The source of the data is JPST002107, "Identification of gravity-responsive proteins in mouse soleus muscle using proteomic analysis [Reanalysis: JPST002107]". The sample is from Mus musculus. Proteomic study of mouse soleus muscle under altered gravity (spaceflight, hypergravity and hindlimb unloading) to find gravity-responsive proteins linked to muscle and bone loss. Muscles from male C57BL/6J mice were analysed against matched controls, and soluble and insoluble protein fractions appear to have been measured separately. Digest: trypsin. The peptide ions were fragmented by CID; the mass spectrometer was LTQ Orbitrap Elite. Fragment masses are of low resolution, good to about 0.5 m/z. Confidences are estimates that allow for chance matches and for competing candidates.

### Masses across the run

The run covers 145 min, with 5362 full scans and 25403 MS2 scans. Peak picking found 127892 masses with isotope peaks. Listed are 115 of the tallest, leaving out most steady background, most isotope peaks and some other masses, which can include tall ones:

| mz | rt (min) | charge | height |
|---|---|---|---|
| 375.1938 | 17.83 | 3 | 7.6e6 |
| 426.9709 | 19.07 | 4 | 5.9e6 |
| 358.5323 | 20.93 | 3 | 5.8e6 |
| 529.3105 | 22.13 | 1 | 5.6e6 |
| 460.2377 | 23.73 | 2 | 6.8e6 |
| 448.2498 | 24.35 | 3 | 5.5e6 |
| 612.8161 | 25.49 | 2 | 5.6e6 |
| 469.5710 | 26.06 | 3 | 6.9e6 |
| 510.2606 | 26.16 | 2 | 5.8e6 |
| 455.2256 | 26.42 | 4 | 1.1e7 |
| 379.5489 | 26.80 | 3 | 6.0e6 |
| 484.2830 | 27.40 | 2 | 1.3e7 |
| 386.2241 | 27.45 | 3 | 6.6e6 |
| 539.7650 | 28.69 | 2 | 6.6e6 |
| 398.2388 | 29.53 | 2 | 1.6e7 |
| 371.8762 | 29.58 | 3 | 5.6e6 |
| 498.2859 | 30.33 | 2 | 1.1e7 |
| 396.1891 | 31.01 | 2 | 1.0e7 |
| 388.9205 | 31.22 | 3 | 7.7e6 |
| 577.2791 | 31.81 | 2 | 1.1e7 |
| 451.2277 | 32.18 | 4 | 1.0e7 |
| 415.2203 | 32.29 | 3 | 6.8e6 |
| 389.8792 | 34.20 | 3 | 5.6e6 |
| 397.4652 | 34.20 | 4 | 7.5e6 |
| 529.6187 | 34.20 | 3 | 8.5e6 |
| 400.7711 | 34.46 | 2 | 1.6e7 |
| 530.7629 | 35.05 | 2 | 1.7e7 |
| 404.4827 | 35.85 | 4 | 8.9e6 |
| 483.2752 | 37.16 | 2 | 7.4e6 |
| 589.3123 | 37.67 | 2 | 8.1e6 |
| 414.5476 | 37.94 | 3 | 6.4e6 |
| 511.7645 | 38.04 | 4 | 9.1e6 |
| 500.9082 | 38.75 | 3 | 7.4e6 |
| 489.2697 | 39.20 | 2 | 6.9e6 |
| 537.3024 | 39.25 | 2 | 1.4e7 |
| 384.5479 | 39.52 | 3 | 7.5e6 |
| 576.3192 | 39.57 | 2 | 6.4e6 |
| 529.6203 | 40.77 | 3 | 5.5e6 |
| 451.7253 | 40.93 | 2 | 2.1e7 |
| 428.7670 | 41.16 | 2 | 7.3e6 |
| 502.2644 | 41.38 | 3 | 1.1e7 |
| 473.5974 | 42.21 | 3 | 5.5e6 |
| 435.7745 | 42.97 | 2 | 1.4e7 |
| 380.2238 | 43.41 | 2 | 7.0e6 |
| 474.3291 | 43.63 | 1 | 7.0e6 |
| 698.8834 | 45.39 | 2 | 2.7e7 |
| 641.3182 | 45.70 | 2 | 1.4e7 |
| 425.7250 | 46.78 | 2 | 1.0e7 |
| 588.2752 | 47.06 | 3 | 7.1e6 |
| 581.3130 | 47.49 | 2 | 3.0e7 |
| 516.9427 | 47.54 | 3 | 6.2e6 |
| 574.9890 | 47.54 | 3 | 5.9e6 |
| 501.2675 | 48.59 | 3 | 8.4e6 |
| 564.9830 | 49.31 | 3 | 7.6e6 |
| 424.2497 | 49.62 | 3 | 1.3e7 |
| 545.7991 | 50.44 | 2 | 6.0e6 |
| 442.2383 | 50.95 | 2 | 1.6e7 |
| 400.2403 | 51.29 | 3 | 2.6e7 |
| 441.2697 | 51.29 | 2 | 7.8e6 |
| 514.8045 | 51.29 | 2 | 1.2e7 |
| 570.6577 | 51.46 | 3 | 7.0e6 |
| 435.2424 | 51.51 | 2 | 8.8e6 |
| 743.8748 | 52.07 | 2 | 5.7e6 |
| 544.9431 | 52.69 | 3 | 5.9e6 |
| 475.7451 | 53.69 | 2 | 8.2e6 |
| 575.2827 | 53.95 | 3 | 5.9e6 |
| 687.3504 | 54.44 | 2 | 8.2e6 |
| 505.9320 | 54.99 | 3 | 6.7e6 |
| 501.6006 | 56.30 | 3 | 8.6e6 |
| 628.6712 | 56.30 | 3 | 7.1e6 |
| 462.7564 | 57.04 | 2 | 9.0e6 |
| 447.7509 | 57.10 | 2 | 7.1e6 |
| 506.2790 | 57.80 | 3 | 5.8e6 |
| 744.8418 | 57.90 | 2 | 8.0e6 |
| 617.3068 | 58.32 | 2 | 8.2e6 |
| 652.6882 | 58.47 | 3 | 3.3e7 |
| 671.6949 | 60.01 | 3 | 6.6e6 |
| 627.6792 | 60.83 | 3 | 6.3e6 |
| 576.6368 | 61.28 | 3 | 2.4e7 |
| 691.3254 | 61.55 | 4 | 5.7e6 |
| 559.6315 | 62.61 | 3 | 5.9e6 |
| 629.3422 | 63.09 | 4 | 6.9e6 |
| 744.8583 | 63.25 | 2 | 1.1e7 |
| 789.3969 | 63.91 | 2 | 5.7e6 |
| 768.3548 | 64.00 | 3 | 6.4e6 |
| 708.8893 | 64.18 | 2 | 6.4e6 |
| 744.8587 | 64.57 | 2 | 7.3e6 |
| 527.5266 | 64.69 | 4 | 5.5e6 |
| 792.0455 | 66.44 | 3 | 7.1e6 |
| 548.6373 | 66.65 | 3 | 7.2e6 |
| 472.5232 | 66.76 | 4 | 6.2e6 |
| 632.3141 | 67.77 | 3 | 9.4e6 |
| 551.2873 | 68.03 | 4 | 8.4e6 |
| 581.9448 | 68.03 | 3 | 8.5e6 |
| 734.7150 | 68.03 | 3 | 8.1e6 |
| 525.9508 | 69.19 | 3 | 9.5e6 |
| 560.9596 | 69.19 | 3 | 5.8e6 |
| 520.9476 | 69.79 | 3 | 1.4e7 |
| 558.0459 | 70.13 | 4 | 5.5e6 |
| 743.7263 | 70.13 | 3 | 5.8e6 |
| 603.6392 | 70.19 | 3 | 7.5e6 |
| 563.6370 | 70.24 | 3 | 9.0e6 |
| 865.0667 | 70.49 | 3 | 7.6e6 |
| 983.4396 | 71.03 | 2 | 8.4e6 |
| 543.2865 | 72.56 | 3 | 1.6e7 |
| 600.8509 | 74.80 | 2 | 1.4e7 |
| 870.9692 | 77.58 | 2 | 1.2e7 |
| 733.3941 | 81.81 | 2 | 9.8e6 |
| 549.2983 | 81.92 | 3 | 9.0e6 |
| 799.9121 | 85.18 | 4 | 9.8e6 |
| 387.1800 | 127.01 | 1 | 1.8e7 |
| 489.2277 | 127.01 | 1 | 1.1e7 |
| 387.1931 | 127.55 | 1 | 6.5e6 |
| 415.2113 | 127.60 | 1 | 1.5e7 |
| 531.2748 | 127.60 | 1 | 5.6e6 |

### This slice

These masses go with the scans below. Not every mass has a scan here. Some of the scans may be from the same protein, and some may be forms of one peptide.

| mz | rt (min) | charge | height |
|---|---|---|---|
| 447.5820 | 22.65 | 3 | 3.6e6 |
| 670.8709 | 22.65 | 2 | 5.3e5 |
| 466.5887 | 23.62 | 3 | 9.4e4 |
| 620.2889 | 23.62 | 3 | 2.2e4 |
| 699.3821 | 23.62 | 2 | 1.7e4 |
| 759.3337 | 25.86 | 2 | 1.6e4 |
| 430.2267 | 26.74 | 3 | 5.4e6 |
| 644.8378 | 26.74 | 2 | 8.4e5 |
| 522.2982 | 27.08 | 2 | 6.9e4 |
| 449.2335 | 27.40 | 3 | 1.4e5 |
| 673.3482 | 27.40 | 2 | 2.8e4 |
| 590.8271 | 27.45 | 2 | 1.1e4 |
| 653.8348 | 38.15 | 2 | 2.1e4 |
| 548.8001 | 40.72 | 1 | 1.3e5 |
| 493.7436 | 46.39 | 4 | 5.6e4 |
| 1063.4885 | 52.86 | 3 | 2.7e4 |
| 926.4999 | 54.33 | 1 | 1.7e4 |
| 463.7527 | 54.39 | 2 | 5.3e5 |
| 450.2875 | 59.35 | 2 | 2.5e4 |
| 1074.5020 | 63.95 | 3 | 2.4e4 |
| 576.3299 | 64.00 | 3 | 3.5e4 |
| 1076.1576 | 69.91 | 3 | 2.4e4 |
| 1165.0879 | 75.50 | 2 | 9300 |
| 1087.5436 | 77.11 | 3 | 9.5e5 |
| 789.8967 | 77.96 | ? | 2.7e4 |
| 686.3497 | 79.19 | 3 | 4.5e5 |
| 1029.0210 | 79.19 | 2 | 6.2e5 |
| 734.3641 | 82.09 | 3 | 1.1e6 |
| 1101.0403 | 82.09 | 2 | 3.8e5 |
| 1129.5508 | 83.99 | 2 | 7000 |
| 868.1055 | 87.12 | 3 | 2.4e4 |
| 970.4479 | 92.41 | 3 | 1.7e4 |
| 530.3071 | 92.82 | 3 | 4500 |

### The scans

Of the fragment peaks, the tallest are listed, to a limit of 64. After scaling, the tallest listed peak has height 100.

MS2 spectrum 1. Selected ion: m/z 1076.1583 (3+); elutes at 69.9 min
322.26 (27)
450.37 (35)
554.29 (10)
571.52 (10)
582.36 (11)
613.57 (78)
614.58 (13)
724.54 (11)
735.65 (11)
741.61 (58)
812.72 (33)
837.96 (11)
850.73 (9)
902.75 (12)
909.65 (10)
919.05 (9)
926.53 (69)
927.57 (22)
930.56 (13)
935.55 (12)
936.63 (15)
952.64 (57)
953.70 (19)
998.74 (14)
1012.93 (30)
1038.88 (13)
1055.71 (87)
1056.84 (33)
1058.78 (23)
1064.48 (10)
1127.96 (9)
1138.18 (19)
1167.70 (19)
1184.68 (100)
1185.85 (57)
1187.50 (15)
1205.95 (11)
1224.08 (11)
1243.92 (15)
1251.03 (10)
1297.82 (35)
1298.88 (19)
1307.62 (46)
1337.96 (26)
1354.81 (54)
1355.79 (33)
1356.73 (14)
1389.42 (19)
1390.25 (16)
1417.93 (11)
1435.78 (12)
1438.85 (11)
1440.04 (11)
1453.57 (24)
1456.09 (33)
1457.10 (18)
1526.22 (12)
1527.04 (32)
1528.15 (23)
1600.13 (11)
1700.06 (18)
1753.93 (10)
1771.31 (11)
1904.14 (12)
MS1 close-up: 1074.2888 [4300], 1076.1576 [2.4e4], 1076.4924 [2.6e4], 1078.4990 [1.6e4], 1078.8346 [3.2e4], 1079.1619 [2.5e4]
Fragment matches:
322.26	y2 +FR
450.37	y3 +Q
613.57	y4 +Y
741.61	y5 +Q
812.72	y6 +A
926.53	y7 +N
1055.71	y8 +E
1184.68	y9 +E
1297.82	y10 +L
1354.81	y11 +G
1456.09	y12 +T
1527.04	y13 +A
952.64	b8
1435.78	b12
1700.06	b14 +YT
850.73	b14²⁺
936.63	b16²⁺ +AT
1526.22	b26²⁺
724.54	y5-NH3
909.65	y7-NH3
1167.70	y9-NH3
1438.85	y12-NH3
935.55	b8-NH3
1012.93	b18-H2O²⁺
614.58	y4 isotope
927.57	y7 isotope
953.70	b8 isotope
1056.84	y8 isotope
1185.85	y9 isotope
1298.88	y10 isotope
1355.79	y11 isotope
1440.04	y12-NH3 isotope
1457.10	y12 isotope
1528.15	y13 isotope
Best hit: C(+57.02)NTTPHQIPQEEYTATGLEENAQYQFR isolated at M+1
Confidence: 65%
Other contenders: C(+57.02)NTTPHQIPQEEYTATGLEEN(+0.98)AQYQFR [5%]; C(+57.02)NTTPHQIPQ(+0.98)EEYTATGLEENAQYQFR [5%]
From: Titin (Ttn, A2ASS6), if the peptide is right

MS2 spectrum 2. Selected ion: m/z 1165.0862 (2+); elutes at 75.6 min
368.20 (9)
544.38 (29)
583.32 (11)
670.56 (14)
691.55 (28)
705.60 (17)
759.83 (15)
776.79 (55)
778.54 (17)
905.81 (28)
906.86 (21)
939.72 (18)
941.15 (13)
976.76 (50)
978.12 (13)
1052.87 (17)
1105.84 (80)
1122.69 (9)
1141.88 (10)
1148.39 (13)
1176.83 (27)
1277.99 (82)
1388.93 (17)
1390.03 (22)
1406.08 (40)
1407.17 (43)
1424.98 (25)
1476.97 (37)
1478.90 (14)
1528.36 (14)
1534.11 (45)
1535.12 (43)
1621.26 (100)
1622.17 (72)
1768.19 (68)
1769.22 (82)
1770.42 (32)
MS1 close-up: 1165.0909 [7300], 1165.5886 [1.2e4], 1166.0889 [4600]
Fragment matches:
705.60	y8
776.79	y9 +A
905.81	y10 +E
976.76	y11 +A
1105.84	y12 +E
1176.83	y13 +A
1277.99	y14 +T
1406.08	y15 +Q
1476.97	y16 +A
1534.11	y17 +G
1621.26	y18 +S
1768.19	y19 +F
941.15	y20²⁺ +L
1052.87	b10
1424.98	b14
1388.93	y15-NH3
691.55	b6-H2O
1535.12	y17 isotope
1622.17	y18 isotope
1769.22	y19 isotope
Best hit: TLAYLFSGAQTAEAEASSGGAAKK
Confidence: 99%
From: Myosin-2 (Myh2, G3UW82)

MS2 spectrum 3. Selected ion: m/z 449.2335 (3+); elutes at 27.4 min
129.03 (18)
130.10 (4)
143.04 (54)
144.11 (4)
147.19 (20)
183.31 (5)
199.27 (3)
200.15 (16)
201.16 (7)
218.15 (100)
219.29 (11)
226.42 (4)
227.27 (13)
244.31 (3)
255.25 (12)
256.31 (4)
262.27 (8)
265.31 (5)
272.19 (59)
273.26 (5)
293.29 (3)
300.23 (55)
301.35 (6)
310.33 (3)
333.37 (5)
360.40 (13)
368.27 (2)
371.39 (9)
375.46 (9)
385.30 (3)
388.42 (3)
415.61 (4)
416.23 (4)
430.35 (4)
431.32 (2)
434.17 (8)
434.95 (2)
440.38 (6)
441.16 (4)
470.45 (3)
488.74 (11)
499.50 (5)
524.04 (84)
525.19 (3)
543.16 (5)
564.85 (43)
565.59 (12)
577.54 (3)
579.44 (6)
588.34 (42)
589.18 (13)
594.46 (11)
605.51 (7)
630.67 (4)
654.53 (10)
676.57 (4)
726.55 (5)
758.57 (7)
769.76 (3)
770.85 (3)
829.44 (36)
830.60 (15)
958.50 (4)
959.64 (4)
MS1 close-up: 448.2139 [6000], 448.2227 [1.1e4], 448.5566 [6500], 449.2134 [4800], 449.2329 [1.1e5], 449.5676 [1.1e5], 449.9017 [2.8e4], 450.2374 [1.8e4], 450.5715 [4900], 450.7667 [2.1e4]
Fragment matches:
147.19	y1 +K
218.15	y2 +A
333.37	y3 +D
577.54	y5 +PF
488.74	y8²⁺ +QNR
524.04	y9²⁺ +A
588.34	y10²⁺ +E
300.23	b2 +(+57.02)-IE
371.39	b3 +A
385.30	b6²⁺ +QNR
564.85	b9²⁺ +PFD
129.03	y1-H2O
200.15	y2-H2O
143.04	a1
272.19	a2
Best hit: (+57.02)-IEAQNRPFDAK
Confidence: 85%
From: Myosin-2 (Myh2, G3UW82)

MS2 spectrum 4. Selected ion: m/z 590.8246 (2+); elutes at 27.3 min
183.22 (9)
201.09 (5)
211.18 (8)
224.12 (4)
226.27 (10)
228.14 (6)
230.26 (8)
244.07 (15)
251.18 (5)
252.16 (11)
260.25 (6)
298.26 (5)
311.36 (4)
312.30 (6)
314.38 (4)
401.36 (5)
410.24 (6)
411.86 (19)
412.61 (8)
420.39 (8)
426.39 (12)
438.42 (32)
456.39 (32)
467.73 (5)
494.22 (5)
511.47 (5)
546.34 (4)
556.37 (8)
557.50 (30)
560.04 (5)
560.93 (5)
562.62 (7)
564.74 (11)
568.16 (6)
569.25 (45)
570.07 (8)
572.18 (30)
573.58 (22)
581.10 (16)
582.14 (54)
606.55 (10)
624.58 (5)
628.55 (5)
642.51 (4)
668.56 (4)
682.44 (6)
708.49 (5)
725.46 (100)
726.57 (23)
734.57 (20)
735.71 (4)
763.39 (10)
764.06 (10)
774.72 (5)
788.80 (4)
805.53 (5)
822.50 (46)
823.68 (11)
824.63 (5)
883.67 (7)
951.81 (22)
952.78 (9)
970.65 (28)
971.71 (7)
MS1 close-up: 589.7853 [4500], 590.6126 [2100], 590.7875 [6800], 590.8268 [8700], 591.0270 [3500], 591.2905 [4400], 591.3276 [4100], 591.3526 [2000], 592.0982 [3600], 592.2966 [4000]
Fragment matches:
557.50	y4
628.55	y5 +A
725.46	y6 +P
883.67	y8 +GT
970.65	y9 +S
211.18	b2 +PL
298.26	b3 +S
456.39	b5 +GT
624.58	b7 +PA
708.49	y6-NH3
438.42	b5-H2O
606.55	b7-H2O
183.22	a2
582.14	parent-H2O²⁺
726.57	y6 isotope
971.71	y9 isotope
Best hit: PLSGTPAPNK(+43.01)R
Confidence: 90%
From: Myozenin-1 (Myoz1, Q9JK37)

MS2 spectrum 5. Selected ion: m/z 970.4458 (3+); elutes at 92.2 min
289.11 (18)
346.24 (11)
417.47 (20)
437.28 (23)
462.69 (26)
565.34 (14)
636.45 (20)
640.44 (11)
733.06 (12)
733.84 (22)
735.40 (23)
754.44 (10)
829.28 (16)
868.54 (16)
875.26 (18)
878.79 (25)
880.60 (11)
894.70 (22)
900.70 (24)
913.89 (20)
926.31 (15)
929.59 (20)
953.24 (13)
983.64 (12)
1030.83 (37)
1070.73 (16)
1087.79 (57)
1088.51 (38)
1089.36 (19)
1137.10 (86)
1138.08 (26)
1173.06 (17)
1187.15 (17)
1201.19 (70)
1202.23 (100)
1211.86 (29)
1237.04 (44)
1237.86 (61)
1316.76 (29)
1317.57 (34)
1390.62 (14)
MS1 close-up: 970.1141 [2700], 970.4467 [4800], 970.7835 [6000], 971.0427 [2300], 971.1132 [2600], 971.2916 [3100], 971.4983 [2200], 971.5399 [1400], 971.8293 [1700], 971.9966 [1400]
Fragment matches:
640.44	y11²⁺
1030.83	y17²⁺
1087.79	y18²⁺ +D
1173.06	y20²⁺ +AV
1237.04	y22²⁺ +AG
1317.57	y23²⁺ +C(+57.02)
878.79	y23³⁺
437.28	b3 +YLC(+57.02)
565.34	b5 +AG
636.45	b6 +A
735.40	b7 +V
Best hit: YLC(+57.02)AGAVDFYNNLENFN(+0.98)VDKEAGER
Confidence: 35%
Other contenders: YLC(+57.02)AGAVDFYNNLEN(+0.98)FNVDKEAGER [30%]; YLC(+57.02)AGAVDFYN(+0.98)NLENFNVDKEAGER [10%]; YLC(+57.02)AGAVDFYNN(+0.98)LENFNVDKEAGER [5%]
These differ only in where the modification sits.
From: Glycogen [starch] synthase, muscle (Gys1, Q9Z1E4), if the peptide is right

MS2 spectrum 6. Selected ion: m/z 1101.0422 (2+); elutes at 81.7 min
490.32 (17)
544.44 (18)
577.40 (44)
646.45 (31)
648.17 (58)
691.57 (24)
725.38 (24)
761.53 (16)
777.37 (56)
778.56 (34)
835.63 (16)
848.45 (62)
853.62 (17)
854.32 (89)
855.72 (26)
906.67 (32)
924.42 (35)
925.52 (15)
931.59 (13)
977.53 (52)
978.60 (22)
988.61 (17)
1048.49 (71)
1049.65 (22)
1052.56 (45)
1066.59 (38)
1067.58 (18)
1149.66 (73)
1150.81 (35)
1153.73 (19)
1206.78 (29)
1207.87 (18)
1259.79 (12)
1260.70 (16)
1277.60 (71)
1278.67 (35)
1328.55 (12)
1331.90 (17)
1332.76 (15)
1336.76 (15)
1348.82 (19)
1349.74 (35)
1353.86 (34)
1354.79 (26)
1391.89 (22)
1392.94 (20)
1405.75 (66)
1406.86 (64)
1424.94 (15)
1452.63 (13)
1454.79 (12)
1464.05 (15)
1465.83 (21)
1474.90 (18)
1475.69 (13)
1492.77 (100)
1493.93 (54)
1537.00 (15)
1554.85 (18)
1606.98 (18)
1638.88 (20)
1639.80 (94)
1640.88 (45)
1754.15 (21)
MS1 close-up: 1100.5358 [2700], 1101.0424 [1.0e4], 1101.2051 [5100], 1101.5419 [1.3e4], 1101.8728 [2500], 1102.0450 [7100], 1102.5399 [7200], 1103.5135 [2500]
Compared with scan 2, this peptide measures about 128.09 Da lighter. The peaks in common include that scan's b10. Moved by the same mass: scan 2's y8 to 577.40 (y7 here), y10 to 777.37 (y9 here), y11 to 848.45 (y10 here), y12 to 977.53 (y11 here), y13 to 1048.49 (y12 here).
Fragment matches:
490.32	y6
577.40	y7 +S
777.37	y9 +EA
848.45	y10 +A
977.53	y11 +E
1048.49	y12 +A
1149.66	y13 +T
1277.60	y14 +Q
1405.75	y16 +GA
1492.77	y17 +S
1639.80	y18 +F
853.62	b8
924.42	b9 +A
1052.56	b10 +Q
1153.73	b11 +T
1260.70	y14-NH3
544.44	b5-H2O
1336.76	b13-NH3
778.56	y9 isotope
925.52	b9 isotope
978.60	y11 isotope
1049.65	y12 isotope
1150.81	y13 isotope
1278.67	y14 isotope
1406.86	y16 isotope
1493.93	y17 isotope
1640.88	y18 isotope
Best hit: TLAYLFSGAQTAEAEASSGGAAK
Confidence: 99%
From: Myosin-2 (Myh2, G3UW82)

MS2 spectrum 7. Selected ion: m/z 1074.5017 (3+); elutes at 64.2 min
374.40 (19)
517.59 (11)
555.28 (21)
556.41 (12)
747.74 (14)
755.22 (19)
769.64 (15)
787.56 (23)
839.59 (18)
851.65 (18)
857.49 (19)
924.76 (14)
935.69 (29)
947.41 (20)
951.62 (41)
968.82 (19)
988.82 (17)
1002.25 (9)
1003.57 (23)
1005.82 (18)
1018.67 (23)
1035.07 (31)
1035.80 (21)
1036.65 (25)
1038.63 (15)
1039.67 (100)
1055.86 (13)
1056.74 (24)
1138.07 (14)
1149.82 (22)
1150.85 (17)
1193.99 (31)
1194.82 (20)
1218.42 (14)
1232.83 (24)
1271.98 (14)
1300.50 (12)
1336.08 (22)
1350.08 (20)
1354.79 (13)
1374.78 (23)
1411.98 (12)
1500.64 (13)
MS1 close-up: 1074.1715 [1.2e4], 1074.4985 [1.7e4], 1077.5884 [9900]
Fragment matches:
374.40	y3 +NIK
947.41	y8
1149.82	y10 +DS
1005.82	y18²⁺
1374.78	b12
1036.65	b19²⁺
769.64	y7-H2O or b8-H2O
787.56	y7 or b8
1150.85	y10 isotope
Best hit: VDKGDSGQYTC(+57.02)YAVNEVGKDSC(+57.02)TAQLNIK isolated at M+1
Confidence: 25%
Other contenders: VDKGDSGQYTC(+57.02)YAVN(+0.98)EVGKDSC(+57.02)TAQLNIK [15%]; VDKGDSGQYTC(+57.02)YAVNEVGKDSC(+57.02)TAQLN(+0.98)IK [15%]; VDKGDSGQYTC(+57.02)YAVNEVGKDSC(+57.02)TAQ(+0.98)LNIK [5%]
From: Titin (Ttn, A2ASS6), if the peptide is right

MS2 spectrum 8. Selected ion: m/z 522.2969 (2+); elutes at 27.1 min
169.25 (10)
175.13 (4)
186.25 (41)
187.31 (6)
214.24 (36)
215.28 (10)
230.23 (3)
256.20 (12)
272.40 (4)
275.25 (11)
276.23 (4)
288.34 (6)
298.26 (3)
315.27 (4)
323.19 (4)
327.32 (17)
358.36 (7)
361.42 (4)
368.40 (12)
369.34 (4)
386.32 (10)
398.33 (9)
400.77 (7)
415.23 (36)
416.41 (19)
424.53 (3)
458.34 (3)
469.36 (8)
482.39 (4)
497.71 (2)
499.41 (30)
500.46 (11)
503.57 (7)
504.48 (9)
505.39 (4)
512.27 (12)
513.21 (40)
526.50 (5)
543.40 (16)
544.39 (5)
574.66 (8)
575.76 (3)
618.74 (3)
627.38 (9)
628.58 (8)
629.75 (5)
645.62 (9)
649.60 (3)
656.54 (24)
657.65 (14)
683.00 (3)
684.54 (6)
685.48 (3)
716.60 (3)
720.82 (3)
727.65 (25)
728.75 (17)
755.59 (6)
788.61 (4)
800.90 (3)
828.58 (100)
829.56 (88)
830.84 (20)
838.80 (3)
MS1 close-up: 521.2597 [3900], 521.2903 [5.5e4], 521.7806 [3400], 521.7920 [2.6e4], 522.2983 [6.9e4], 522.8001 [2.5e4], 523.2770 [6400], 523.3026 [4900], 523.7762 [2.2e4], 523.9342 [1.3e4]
Fragment matches:
398.33	y3-H2O
298.26	b2-H2O
482.39	b4-H2O
513.21	parent-H2O²⁺
Best hit: E(+57.02)EAIKQLR
Confidence: 20%
Other contenders: EE(+57.02)AIKQLR [10%]; (+57.02)-EEAIKQLR [5%]
These differ only in where the modification sits.
From: Myosin-11 (Myh11, O08638) (or a close relative), if the peptide is right

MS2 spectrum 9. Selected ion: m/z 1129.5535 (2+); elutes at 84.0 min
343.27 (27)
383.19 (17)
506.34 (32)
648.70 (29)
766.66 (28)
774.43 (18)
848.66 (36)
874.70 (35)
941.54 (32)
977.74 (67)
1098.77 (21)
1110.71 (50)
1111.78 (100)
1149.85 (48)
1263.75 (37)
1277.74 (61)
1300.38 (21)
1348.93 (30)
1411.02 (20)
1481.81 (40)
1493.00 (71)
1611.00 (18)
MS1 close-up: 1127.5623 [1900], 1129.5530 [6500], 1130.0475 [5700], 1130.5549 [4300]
Fragment matches:
648.70	y8
848.66	y10 +AE
977.74	y11 +E
1149.85	y13 +TA
1277.74	y14 +Q
1348.93	y15 +A
1493.00	y17 +SG
343.27	b3 +(+57.02)-TLA
506.34	b4 +Y
766.66	b6 +LF
1411.02	b13
1481.81	b14 +A
1611.00	b15 +E
1263.75	b12-H2O
Best hit: (+57.02)-TLAYLFSGAQTAEAEASSGGAAK
Confidence: 40%
From: Myosin-2 (Myh2, G3UW82), if the peptide is right

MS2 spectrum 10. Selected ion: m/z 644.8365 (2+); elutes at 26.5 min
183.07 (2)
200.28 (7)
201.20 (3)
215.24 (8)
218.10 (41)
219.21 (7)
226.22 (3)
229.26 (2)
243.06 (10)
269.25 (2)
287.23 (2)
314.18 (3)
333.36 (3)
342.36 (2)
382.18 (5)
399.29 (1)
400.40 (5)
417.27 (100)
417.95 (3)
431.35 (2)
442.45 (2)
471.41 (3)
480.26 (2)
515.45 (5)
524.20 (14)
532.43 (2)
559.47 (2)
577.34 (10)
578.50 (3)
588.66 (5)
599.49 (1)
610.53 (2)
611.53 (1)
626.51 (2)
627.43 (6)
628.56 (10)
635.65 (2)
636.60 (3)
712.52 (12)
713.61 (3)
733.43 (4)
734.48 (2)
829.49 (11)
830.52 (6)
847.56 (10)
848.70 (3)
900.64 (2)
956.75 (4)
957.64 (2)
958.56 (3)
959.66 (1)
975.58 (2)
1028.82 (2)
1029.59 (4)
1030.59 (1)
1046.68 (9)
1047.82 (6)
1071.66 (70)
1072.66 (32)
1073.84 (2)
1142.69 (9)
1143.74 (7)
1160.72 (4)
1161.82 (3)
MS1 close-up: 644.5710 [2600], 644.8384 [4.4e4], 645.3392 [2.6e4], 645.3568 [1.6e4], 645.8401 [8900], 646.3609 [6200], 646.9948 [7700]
Against scan 3, this peptide measures about 57.02 Da lighter. Shared peaks include scan 3's y2, y3, y5 and y9²⁺. Shifted by that mass: scan 3's b2 to 243.06, b3 to 314.18.
Fragment matches:
218.10	y2 +AK
333.36	y3 +D
480.26	y4 +F
577.34	y5 +P
733.43	y6 +R
847.56	y7 +N
975.58	y8 +Q
1046.68	y9 +A
524.20	y9²⁺
243.06	b2 +IE
314.18	b3 +A
712.52	b6 +QNR
956.75	b8 +PF
1071.66	b9 +D
1142.69	b10 +A
200.28	y2-H2O
559.47	y5-H2O
829.49	y7-H2O
958.56	y8-NH3
1029.59	y9-NH3
226.22	b2-NH3
215.24	a2
578.50	y5 isotope
713.61	b6 isotope
734.48	y6 isotope
848.70	y7 isotope
959.66	y8-NH3 isotope
1030.59	y9-NH3 isotope
1047.82	y9 isotope
1072.66	b9 isotope
1143.74	b10 isotope
Best hit: IEAQNRPFDAK
Confidence: 99%
From: Myosin-2 (Myh2, G3UW82)

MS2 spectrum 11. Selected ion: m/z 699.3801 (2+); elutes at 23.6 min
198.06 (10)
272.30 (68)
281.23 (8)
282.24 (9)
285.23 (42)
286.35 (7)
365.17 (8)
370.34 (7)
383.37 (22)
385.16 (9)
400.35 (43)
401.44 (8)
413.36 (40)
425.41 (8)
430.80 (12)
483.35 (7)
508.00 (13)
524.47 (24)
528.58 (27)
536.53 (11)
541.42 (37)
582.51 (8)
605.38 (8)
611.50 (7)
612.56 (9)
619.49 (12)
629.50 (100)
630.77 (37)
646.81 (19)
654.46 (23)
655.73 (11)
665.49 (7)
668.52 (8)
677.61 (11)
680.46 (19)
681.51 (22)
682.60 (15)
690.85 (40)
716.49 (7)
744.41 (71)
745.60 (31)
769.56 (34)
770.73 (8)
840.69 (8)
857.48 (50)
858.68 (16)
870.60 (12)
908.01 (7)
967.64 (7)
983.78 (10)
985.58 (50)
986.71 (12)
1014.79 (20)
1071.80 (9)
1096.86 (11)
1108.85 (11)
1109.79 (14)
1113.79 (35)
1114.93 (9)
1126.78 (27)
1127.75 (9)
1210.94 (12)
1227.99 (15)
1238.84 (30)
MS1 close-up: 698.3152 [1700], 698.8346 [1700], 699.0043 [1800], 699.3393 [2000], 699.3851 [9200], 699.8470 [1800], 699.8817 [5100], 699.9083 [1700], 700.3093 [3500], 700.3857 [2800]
Fragment matches:
272.30	y2 +PR
400.35	y3 +Q
528.58	y4 +K
629.50	y5 +T
744.41	y6 +D
857.48	y7 +L
985.58	y8 +Q
1113.79	y9 +Q
285.23	b2 +(+57.02)-IN
413.36	b3 +Q
541.42	b4 +Q
654.46	b5 +L
769.56	b6 +D
870.60	b7 +T
1126.78	b9 +KQ
383.37	y3-NH3
611.50	y5-H2O
840.69	y7-NH3
967.64	y8-H2O
605.38	y10-H2O²⁺
524.47	b4-NH3
612.56	b10²⁺ or y5-NH3
690.85	parent-H2O²⁺
401.44	y3 isotope
745.60	y6 isotope
770.73	b6 isotope
986.71	y8 isotope
1114.93	y9 isotope
1127.75	b9 isotope
Best hit: (+57.02)-INQQLDTKQPR
Confidence: 90%
From: Myosin-2 (Myh2, G3UW82) (or a close relative)

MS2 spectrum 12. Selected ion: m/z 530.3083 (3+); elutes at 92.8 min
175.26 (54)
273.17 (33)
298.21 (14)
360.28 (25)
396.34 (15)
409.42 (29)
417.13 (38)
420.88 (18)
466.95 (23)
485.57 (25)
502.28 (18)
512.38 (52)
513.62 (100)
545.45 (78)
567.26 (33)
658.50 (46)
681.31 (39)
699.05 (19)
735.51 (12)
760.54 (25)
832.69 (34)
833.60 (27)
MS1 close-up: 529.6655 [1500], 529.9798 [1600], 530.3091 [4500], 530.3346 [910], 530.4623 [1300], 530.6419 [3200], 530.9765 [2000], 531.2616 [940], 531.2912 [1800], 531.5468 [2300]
Fragment matches:
175.26	y1 +R
545.45	y4 +EQL
658.50	y5 +L
360.28	b7²⁺
832.69	b8 +L
417.13	b8²⁺
699.05	b13-H2O²⁺
273.17	b3 or y4²⁺
Best hit: SGKLDAFLVLEQLR
Confidence: 90%
From: Myosin-11 (Myh11, O08638)

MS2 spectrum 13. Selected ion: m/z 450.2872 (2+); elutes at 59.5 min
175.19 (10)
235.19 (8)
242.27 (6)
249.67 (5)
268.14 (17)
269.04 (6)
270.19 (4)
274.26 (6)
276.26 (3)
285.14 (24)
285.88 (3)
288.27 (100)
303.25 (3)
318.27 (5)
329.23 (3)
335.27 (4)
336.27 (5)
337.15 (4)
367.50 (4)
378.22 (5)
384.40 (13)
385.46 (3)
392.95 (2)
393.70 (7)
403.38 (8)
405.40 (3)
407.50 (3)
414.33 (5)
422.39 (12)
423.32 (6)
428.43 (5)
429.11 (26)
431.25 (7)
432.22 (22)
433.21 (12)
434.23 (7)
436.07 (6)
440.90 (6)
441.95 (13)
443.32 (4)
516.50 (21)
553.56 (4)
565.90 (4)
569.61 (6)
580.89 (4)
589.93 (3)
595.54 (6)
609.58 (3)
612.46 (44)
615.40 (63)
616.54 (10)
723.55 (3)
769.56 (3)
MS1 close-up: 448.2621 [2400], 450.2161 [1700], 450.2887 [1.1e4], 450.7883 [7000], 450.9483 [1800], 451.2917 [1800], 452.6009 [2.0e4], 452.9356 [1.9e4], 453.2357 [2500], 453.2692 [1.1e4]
Fragment matches:
175.19	y1 +R
288.27	y2 +L
403.38	y3 +D
516.50	y4 +L
615.40	y5 +V
285.14	b2 +LK(+43.01)
384.40	b3 +V
612.46	b5 +LD
769.56	y6-NH3
268.14	b2-NH3
385.46	b3 isotope
616.54	y5 isotope
Best hit: LK(+43.01)VLDLR
Confidence: 80%
Other contenders: (+43.01)-LKVLDLR [10%]
These differ only in where the modification sits.
From: Troponin I, slow skeletal muscle (Tnni1, Q9WUZ5) (or a close relative)

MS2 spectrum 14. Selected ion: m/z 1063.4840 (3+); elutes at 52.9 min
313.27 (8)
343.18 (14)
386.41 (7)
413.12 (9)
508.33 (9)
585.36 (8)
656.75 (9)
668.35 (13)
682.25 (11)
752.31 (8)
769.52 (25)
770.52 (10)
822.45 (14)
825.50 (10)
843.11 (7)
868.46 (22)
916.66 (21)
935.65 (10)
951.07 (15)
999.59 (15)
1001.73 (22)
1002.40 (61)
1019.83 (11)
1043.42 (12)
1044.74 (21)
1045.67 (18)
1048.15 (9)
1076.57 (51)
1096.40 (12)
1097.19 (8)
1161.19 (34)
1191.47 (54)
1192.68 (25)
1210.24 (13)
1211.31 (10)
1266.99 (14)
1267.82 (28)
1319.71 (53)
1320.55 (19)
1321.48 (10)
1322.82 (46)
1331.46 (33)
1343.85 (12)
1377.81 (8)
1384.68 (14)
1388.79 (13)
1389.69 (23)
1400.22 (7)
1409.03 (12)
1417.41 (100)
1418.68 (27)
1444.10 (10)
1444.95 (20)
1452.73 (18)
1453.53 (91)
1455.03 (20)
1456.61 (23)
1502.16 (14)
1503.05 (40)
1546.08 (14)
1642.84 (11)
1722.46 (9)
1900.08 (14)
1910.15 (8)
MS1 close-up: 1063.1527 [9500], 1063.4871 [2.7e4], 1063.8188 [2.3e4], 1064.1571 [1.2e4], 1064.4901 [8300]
Fragment matches:
508.33	y4
668.35	y5 +C(+57.02)
769.52	y6 +T
916.66	y7 +F
1076.57	y8 +C(+57.02)
1191.47	y9 +D
1319.71	y10 +K
1456.61	y11 +H
1642.84	y12 +W
1900.08	y15 +GTV
1096.40	y17²⁺ +YK
1210.24	y19²⁺ +VE
1267.82	y20²⁺ +N(+0.98)
1331.46	y21²⁺ +Q
1417.41	y23²⁺ +GD
1453.53	y24²⁺ +A
1503.05	y25²⁺ +V
1002.40	y25³⁺
935.65	b17²⁺
999.59	b18²⁺ +K
1384.68	b24²⁺
1322.82	y21-H2O²⁺
1048.15	b19-H2O²⁺
1320.55	y10 isotope
Best hit: AIVAGDQN(+0.98)VEYKGTVWHKDC(+57.02)FTC(+57.02)SNC(+57.02)K
Confidence: 30%
Other contenders: AIVAGDQ(+0.98)NVEYKGTVWHKDC(+57.02)FTC(+57.02)SNC(+57.02)K [20%]; AIVAGDQNVEYKGTVWHKDC(+57.02)FTC(+57.02)SNC(+57.02)K isolated at M+1 [20%]
From: Four and a half LIM domains protein 1 (Fhl1, P97447), if the peptide is right

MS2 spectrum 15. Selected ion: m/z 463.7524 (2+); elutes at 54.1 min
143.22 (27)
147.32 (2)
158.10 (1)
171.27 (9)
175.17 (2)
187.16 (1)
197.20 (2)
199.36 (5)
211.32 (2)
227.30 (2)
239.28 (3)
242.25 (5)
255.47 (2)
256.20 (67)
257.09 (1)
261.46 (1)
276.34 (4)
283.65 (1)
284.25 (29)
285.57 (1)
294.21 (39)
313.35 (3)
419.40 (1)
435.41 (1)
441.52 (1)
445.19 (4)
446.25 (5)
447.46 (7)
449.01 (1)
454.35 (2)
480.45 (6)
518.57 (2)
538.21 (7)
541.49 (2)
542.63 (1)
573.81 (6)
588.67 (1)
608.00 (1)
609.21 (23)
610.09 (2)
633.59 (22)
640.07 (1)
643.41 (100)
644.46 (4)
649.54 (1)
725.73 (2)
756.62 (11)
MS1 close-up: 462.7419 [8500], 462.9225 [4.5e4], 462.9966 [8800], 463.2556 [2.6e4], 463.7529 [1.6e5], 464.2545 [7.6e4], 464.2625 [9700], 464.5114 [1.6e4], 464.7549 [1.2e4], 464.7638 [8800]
Fragment matches:
294.21	y2 +FK
480.45	y4 +AD
643.41	y5 +Y
756.62	y6 +L
171.27	b1 +(+57.02)-I
284.25	b2 +L
447.46	b3 +Y
633.59	b5 +AD
276.34	y2-H2O
313.35	y5-H2O²⁺
143.22	a1
256.20	a2
644.46	y5 isotope
Best hit: (+57.02)-ILYADFK
Confidence: 90%
From: Myosin-2 (Myh2, G3UW82) (or a close relative)

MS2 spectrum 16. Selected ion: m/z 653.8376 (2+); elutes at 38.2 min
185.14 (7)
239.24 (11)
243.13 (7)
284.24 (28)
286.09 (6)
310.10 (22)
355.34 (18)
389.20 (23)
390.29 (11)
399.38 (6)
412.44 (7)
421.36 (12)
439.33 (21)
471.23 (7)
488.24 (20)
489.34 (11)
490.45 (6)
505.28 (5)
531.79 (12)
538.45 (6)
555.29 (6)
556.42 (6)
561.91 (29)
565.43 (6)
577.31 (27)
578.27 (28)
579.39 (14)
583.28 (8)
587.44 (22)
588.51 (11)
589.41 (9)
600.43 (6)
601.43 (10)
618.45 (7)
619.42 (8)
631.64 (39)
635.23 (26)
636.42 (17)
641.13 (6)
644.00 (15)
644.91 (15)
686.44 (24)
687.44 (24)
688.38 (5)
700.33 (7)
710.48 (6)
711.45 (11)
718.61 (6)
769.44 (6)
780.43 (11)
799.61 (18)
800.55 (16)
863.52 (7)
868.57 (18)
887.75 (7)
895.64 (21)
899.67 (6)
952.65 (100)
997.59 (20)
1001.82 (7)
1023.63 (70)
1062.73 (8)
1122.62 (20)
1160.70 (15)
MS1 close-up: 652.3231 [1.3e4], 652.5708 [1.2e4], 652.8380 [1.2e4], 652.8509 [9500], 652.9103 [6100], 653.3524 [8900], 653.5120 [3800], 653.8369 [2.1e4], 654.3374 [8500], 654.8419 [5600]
Fragment matches:
439.33	y3 +EYK
538.45	y4 +V
780.43	y6 +QN
895.64	y7 +D
952.65	y8 +G
1023.63	y9 +A
1122.62	y10 +V
561.91	y10²⁺
618.45	y11²⁺ +I
185.14	b2 +AI
284.24	b3 +V
355.34	b4 +A
412.44	b5 +G
769.44	b8 +DQN
868.57	b9 +V
997.59	b10 +E
1160.70	b11 +Y
421.36	y3-H2O
Best hit: AIVAGDQNVEYK
Confidence: 99%
From: Four and a half LIM domains protein 1 (Fhl1, P97447)

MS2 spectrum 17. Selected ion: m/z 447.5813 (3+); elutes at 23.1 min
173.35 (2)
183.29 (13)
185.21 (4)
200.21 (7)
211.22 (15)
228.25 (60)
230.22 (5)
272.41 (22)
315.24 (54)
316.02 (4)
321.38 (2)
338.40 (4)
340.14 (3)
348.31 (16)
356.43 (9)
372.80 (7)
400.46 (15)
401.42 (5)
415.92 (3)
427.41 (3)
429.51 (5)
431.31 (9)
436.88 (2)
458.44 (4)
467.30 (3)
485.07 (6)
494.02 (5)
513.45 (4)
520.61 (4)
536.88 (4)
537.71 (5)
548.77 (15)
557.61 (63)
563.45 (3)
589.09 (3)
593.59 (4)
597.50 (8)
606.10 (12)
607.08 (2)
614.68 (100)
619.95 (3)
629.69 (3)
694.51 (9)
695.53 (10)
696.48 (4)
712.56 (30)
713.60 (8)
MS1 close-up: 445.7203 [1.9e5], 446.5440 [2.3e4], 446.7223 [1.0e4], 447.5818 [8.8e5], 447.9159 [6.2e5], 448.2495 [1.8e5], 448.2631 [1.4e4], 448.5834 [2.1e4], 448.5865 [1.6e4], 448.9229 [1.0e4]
Against scan 11, this peptide measures about 57.02 Da lighter. Shared peaks include scan 11's y2, y3 and y5. Moved by the same mass: scan 11's b2 to 228.25, b3 to 356.43, b5 to 597.50, b6 to 712.56.
Fragment matches:
272.41	y2 +PR
400.46	y3 +Q
629.69	y5 +TK
315.24	y5²⁺
429.51	y7²⁺ +LD
557.61	y9²⁺ +QQ
614.68	y10²⁺ +N
228.25	b2 +IN
356.43	b3 +Q
597.50	b5 +QL
712.56	b6 +D
211.22	b2-NH3
338.40	b3-H2O
694.51	b6-H2O
695.53	b6-NH3
401.42	y3 isotope
696.48	b6-NH3 isotope
713.60	b6 isotope
Best hit: INQQLDTKQPR
Confidence: 99%
From: Myosin-2 (Myh2, G3UW82) (or a close relative)

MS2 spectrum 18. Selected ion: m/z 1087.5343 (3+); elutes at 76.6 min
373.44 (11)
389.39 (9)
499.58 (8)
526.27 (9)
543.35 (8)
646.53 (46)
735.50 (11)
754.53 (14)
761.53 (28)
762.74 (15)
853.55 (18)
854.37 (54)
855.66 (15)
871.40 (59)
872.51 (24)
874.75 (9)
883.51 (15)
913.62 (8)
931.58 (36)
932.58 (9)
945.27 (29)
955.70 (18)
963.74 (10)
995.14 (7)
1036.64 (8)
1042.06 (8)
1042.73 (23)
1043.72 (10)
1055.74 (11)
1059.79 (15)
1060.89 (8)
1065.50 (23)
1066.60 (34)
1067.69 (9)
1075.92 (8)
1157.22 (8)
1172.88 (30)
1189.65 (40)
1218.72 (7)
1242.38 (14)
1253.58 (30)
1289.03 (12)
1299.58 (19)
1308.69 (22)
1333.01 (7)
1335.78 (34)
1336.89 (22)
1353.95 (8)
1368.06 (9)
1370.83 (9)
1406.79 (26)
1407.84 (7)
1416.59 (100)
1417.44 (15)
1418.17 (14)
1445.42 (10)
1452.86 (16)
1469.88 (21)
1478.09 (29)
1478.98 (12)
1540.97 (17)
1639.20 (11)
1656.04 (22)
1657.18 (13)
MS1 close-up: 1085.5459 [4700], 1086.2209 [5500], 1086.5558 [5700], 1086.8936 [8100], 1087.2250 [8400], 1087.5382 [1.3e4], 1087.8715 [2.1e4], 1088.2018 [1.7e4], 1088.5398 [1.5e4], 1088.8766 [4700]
Fragment matches:
373.44	y3 +LLK
646.53	y6 +SAD
761.53	y7 +N(+0.98)
874.75	y8 +L
931.58	y9 +G
1059.79	y10 +Q
1172.88	y11 +L
1335.78	y12 +Y
1406.79	y13 +A
1478.09	y14 +A
543.35	b4
871.40	b7 +QAE
1370.83	b12
1469.88	b13 +V
735.50	b13²⁺
1540.97	b14 +A
1656.04	b15 +D
913.62	y9-H2O
1042.73	y10-NH3
526.27	b4-NH3
853.55	b7-H2O
854.37	b7-NH3
1066.60	b9-NH3
1452.86	b13-NH3
883.51	b16-H2O²⁺
963.74	b18²⁺ or b27³⁺
872.51	b7 isotope
932.58	y9 isotope
1043.72	y10-NH3 isotope
1060.89	y10 isotope
1067.69	b9-NH3 isotope
1336.89	y12 isotope
1407.84	y13 isotope
1478.98	y14 isotope
1657.18	b15 isotope
Best hit: QREEQAEPDGTEVADKAAYLQGLN(+0.98)SADLLK
Confidence: 95%
From: Myosin-2 (Myh2, G3UW82)

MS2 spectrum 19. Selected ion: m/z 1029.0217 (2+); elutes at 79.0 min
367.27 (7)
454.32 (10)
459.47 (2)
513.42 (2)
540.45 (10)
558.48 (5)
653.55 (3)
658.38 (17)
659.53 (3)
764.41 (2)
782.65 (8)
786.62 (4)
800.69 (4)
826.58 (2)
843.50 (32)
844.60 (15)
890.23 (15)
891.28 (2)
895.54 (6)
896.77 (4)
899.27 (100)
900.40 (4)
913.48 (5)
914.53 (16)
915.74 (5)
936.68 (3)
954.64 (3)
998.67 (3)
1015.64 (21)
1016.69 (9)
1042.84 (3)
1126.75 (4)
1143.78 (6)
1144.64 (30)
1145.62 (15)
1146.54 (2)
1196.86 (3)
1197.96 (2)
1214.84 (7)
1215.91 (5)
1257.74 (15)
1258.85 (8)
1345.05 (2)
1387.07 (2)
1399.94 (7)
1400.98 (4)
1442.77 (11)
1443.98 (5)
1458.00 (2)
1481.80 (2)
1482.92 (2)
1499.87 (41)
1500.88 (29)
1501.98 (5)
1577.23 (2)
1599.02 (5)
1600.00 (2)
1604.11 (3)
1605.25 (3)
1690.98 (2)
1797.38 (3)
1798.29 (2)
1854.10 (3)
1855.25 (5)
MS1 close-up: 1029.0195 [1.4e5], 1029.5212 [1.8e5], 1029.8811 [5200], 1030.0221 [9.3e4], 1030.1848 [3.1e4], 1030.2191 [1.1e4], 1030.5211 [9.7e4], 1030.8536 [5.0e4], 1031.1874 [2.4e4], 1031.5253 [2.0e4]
Fragment matches:
367.27	y3 +YGK
454.32	y4 +S
658.38	y6 +GF
786.62	y7 +Q
843.50	y8 +G
914.53	y9 +A
1015.64	y10 +T
1144.64	y11 +E
1257.74	y12 +L
1442.77	y14 +GQ
1499.87	y15 +G
1599.02	y16 +V
899.27	y18²⁺ +PT
459.47	b4
558.48	b5 +V
913.48	b9
1143.78	b11 +ET
1214.84	b12 +A
1399.94	b14 +GQ
1690.98	b17 +GFS
1854.10	b18 +Y
826.58	y8-NH3
998.67	y10-NH3
1481.80	y15-H2O
890.23	y18-H2O²⁺
540.45	b5-H2O
782.65	b8-H2O
895.54	b9-H2O
1196.86	b12-H2O
659.53	y6 isotope
844.60	y8 isotope
1016.69	y10 isotope
1145.62	y11 isotope
1197.96	b12-H2O isotope
1215.91	b12 isotope
1258.85	y12 isotope
1400.98	b14 isotope
1482.92	y15-H2O isotope
1500.88	y15 isotope
1600.00	y16 isotope
1855.25	b18 isotope
Best hit: FLPTVGGQLETAGQGFSYGK
Confidence: 99%
From: Myozenin-1 (Myoz1, Q9JK37)

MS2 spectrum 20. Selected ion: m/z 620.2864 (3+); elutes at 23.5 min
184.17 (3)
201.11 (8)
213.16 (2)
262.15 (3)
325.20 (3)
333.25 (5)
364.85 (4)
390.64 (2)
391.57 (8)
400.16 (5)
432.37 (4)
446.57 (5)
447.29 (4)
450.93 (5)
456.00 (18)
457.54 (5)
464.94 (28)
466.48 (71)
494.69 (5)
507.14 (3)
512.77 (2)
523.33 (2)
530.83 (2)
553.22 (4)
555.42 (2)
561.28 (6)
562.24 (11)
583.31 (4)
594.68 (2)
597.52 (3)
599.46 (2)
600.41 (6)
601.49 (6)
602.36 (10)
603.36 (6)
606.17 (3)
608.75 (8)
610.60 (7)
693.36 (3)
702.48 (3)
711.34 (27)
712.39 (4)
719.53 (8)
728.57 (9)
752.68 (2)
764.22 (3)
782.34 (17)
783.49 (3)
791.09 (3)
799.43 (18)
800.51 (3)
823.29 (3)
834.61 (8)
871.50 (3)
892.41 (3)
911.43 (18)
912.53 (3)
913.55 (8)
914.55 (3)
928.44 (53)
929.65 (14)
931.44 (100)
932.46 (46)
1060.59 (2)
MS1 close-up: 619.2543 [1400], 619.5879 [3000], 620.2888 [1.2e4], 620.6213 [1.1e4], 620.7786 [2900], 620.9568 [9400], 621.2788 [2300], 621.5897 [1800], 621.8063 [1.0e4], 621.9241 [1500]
Fragment matches:
262.15	y2 +DK
333.25	y3 +A
432.37	y4 +V
561.28	y5 +E
719.53	y7 +GT
834.61	y8 +D
931.44	y9 +P
466.48	y9²⁺
1060.59	y10 +E
530.83	y10²⁺
600.41	b4
728.57	b5 +Q
928.44	b7 +AE
464.94	b7²⁺
599.46	b10²⁺ +PDG
325.20	b2-NH3
583.31	b4-NH3
711.34	b5-NH3
782.34	b6-NH3
911.43	b7-NH3
456.00	b7-H2O²⁺
562.24	b9-H2O²⁺ or b9-NH3²⁺
799.43	b6 or b14²⁺
712.39	b5-NH3 isotope
783.49	b6-NH3 isotope
912.53	b7-NH3 isotope
932.46	y9 isotope
Best hit: (+57.02)-QREEQAEPDGTEVADK
Confidence: 50%
Other contenders: QRE(+57.02)EQAEPDGTEVADK [5%]; QREE(+57.02)QAEPDGTEVADK [5%]
These differ only in where the modification sits.
From: Myosin-2 (Myh2, G3UW82) (or a close relative), if the peptide is right

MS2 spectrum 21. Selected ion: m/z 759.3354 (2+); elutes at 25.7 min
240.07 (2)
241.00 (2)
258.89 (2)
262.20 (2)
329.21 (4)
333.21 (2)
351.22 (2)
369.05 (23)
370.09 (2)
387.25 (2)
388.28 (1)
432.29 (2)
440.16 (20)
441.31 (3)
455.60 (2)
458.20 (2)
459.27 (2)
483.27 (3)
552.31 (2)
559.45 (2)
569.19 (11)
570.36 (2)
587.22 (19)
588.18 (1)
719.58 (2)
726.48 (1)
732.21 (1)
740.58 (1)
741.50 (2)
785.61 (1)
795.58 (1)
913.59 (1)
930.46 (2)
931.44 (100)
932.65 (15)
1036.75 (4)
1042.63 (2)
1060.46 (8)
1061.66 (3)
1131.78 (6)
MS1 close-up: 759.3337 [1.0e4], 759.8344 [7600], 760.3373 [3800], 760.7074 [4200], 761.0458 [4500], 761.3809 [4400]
Fragment matches:
262.20	y2 +DK
333.21	y3 +A
432.29	y4 +V
719.58	y7 +GTE
931.44	y9 +PD
1060.46	y10 +E
458.20	b4
587.22	b5 +E
351.22	y7-H2O²⁺
241.00	b2-H2O
369.05	b3-H2O
440.16	b4-H2O
569.19	b5-H2O
588.18	b5 isotope
1061.66	y10 isotope
Best hit: EEQAEPDGTEVADK
Confidence: 99%
From: Myosin-2 (Myh2, G3UW82) (or a close relative)

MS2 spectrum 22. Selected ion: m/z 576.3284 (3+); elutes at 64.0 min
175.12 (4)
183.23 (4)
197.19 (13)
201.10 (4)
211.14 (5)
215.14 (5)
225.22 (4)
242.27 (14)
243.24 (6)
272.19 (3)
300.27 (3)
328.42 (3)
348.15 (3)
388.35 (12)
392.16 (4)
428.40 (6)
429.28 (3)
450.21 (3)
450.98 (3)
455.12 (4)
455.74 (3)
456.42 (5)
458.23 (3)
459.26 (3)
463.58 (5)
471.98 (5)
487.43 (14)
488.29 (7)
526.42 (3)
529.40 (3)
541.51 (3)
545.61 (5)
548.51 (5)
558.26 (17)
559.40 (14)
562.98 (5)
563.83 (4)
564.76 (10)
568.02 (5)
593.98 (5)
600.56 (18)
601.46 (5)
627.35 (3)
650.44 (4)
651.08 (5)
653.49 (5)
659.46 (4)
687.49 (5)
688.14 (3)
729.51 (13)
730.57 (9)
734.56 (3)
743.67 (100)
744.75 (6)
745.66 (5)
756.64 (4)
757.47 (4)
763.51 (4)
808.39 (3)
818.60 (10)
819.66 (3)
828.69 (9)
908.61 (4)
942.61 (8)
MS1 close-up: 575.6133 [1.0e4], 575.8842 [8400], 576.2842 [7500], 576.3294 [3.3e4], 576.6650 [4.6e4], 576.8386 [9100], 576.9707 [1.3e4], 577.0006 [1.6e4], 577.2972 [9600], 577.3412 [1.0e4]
Fragment matches:
388.35	y4
487.43	y5 +V
600.56	y6 +L
729.51	y7 +E
828.69	y8 +V
593.98	y11²⁺ +KDD
650.44	y12²⁺ +L
743.67	y13²⁺ +W
242.27	b2 +IK
428.40	b3 +W
541.51	b4 +L
564.76	b9²⁺
601.46	y6 isotope
Best hit: IKWLKDDVELVSGPK
Confidence: 99%
From: Titin (Ttn, A2ASS6)

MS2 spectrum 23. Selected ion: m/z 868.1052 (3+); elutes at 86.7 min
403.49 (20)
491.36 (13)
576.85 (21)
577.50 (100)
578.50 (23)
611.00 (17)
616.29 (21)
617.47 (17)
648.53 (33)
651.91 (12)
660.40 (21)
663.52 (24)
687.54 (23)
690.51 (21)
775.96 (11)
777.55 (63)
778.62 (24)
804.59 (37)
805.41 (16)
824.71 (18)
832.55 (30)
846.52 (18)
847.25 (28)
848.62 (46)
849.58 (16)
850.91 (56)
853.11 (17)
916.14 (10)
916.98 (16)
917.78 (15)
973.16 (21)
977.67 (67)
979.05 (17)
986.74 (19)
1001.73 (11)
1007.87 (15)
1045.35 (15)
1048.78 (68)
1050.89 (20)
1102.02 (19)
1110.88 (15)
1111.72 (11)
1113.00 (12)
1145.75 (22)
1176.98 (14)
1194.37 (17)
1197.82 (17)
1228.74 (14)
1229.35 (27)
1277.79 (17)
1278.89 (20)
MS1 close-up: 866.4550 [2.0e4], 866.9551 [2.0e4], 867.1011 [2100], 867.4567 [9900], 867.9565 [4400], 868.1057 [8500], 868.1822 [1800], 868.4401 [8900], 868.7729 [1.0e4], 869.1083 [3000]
Relative to scan 6, this peptide measures about 401.22 Da heavier. The peaks in common include that scan's y7, y9, y10, y11, y12 and y14.
Fragment matches:
403.49	y5
577.50	y7 +SS
648.53	y8 +A
777.55	y9 +E
848.62	y10 +A
977.67	y11 +E
1048.78	y12 +A
1277.79	y14 +QT
1050.89	y22²⁺
687.54	b7
1110.88	b10 +YLF
1197.82	b11 +S
663.52	b13²⁺ +GA
1228.74	b26²⁺
832.55	b8-H2O
578.50	y7 isotope
778.62	y9 isotope
849.58	y10 isotope
1111.72	b10 isotope
Best hit: SSVKTLAYLFSGAQTAEAEASSGGAAK
Confidence: 99%
From: Myosin-2 (Myh2, G3UW82)

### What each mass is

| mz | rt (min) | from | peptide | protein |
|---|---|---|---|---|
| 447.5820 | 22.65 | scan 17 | INQQLDTKQPR | Myh2 (or a close relative) |
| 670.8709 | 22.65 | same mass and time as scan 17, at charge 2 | INQQLDTKQPR | Myh2 (or a close relative) |
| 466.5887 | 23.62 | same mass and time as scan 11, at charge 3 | (+57.02)-INQQLDTKQPR | Myh2 (or a close relative) |
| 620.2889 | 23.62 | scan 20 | (+57.02)-QREEQAEPDGTEVADK (uncertain) | Myh2 (or a close relative), if the peptide is right |
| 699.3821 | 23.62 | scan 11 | (+57.02)-INQQLDTKQPR | Myh2 (or a close relative) |
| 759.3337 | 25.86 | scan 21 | EEQAEPDGTEVADK | Myh2 (or a close relative) |
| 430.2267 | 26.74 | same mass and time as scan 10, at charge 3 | IEAQNRPFDAK | Myh2 |
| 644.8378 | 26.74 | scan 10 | IEAQNRPFDAK | Myh2 |
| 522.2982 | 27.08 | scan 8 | E(+57.02)EAIKQLR (only a guess) | Myh11 (or a close relative), if the peptide is right |
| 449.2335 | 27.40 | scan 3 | (+57.02)-IEAQNRPFDAK | Myh2 |
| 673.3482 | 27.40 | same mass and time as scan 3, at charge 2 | (+57.02)-IEAQNRPFDAK | Myh2 |
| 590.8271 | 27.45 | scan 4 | PLSGTPAPNK(+43.01)R | Myoz1 |
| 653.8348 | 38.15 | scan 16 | AIVAGDQNVEYK | Fhl1 |
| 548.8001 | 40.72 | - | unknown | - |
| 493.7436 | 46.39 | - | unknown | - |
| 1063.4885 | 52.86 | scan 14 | AIVAGDQN(+0.98)VEYKGTVWHKDC(+57.02)FTC(+57.02)SNC(+57.02)K (only a guess) | Fhl1, if the peptide is right |
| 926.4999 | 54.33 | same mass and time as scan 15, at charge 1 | (+57.02)-ILYADFK | Myh2 (or a close relative) |
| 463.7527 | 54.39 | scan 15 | (+57.02)-ILYADFK | Myh2 (or a close relative) |
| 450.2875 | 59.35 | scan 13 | LK(+43.01)VLDLR (site uncertain) | Tnni1 (or a close relative) |
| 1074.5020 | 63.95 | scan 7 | VDKGDSGQYTC(+57.02)YAVNEVGKDSC(+57.02)TAQLNIK isolated at M+1 (only a guess) | Ttn, if the peptide is right |
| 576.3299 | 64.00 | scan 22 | IKWLKDDVELVSGPK | Ttn |
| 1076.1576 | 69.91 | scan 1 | C(+57.02)NTTPHQIPQEEYTATGLEENAQYQFR isolated at M+1 (uncertain) | Ttn, if the peptide is right |
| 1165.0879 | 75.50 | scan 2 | TLAYLFSGAQTAEAEASSGGAAKK | Myh2 |
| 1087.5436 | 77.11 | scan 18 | QREEQAEPDGTEVADKAAYLQGLN(+0.98)SADLLK | Myh2 |
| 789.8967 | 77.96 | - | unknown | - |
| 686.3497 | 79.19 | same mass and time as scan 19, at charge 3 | FLPTVGGQLETAGQGFSYGK | Myoz1 |
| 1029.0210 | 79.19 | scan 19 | FLPTVGGQLETAGQGFSYGK | Myoz1 |
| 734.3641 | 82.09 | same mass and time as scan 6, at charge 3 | TLAYLFSGAQTAEAEASSGGAAK | Myh2 |
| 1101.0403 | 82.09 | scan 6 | TLAYLFSGAQTAEAEASSGGAAK | Myh2 |
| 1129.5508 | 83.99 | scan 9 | (+57.02)-TLAYLFSGAQTAEAEASSGGAAK (only a guess) | Myh2, if the peptide is right |
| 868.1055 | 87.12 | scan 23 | SSVKTLAYLFSGAQTAEAEASSGGAAK | Myh2 |
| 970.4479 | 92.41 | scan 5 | YLC(+57.02)AGAVDFYNNLENFN(+0.98)VDKEAGER (only a guess) | Gys1, if the peptide is right |
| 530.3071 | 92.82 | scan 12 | SGKLDAFLVLEQLR | Myh11 |

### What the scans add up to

- Scans 2, 3, 6, 10, 11, 15, 17, 18, 21 and 23: 8 peptides of Myosin-2 (Myh2, G3UW82). These scans cover residues 25-35, 371-400, 446-456, 615-642 and 720-726 of its 1942 residues. 3 of the peptides could also come from a close relative. Scans 9 and 20 may belong here too.
- Scans 4 and 19: 2 peptides of Myozenin-1 (Myoz1, Q9JK37). These scans cover residues 2-12 and 90-109 of its 296 residues.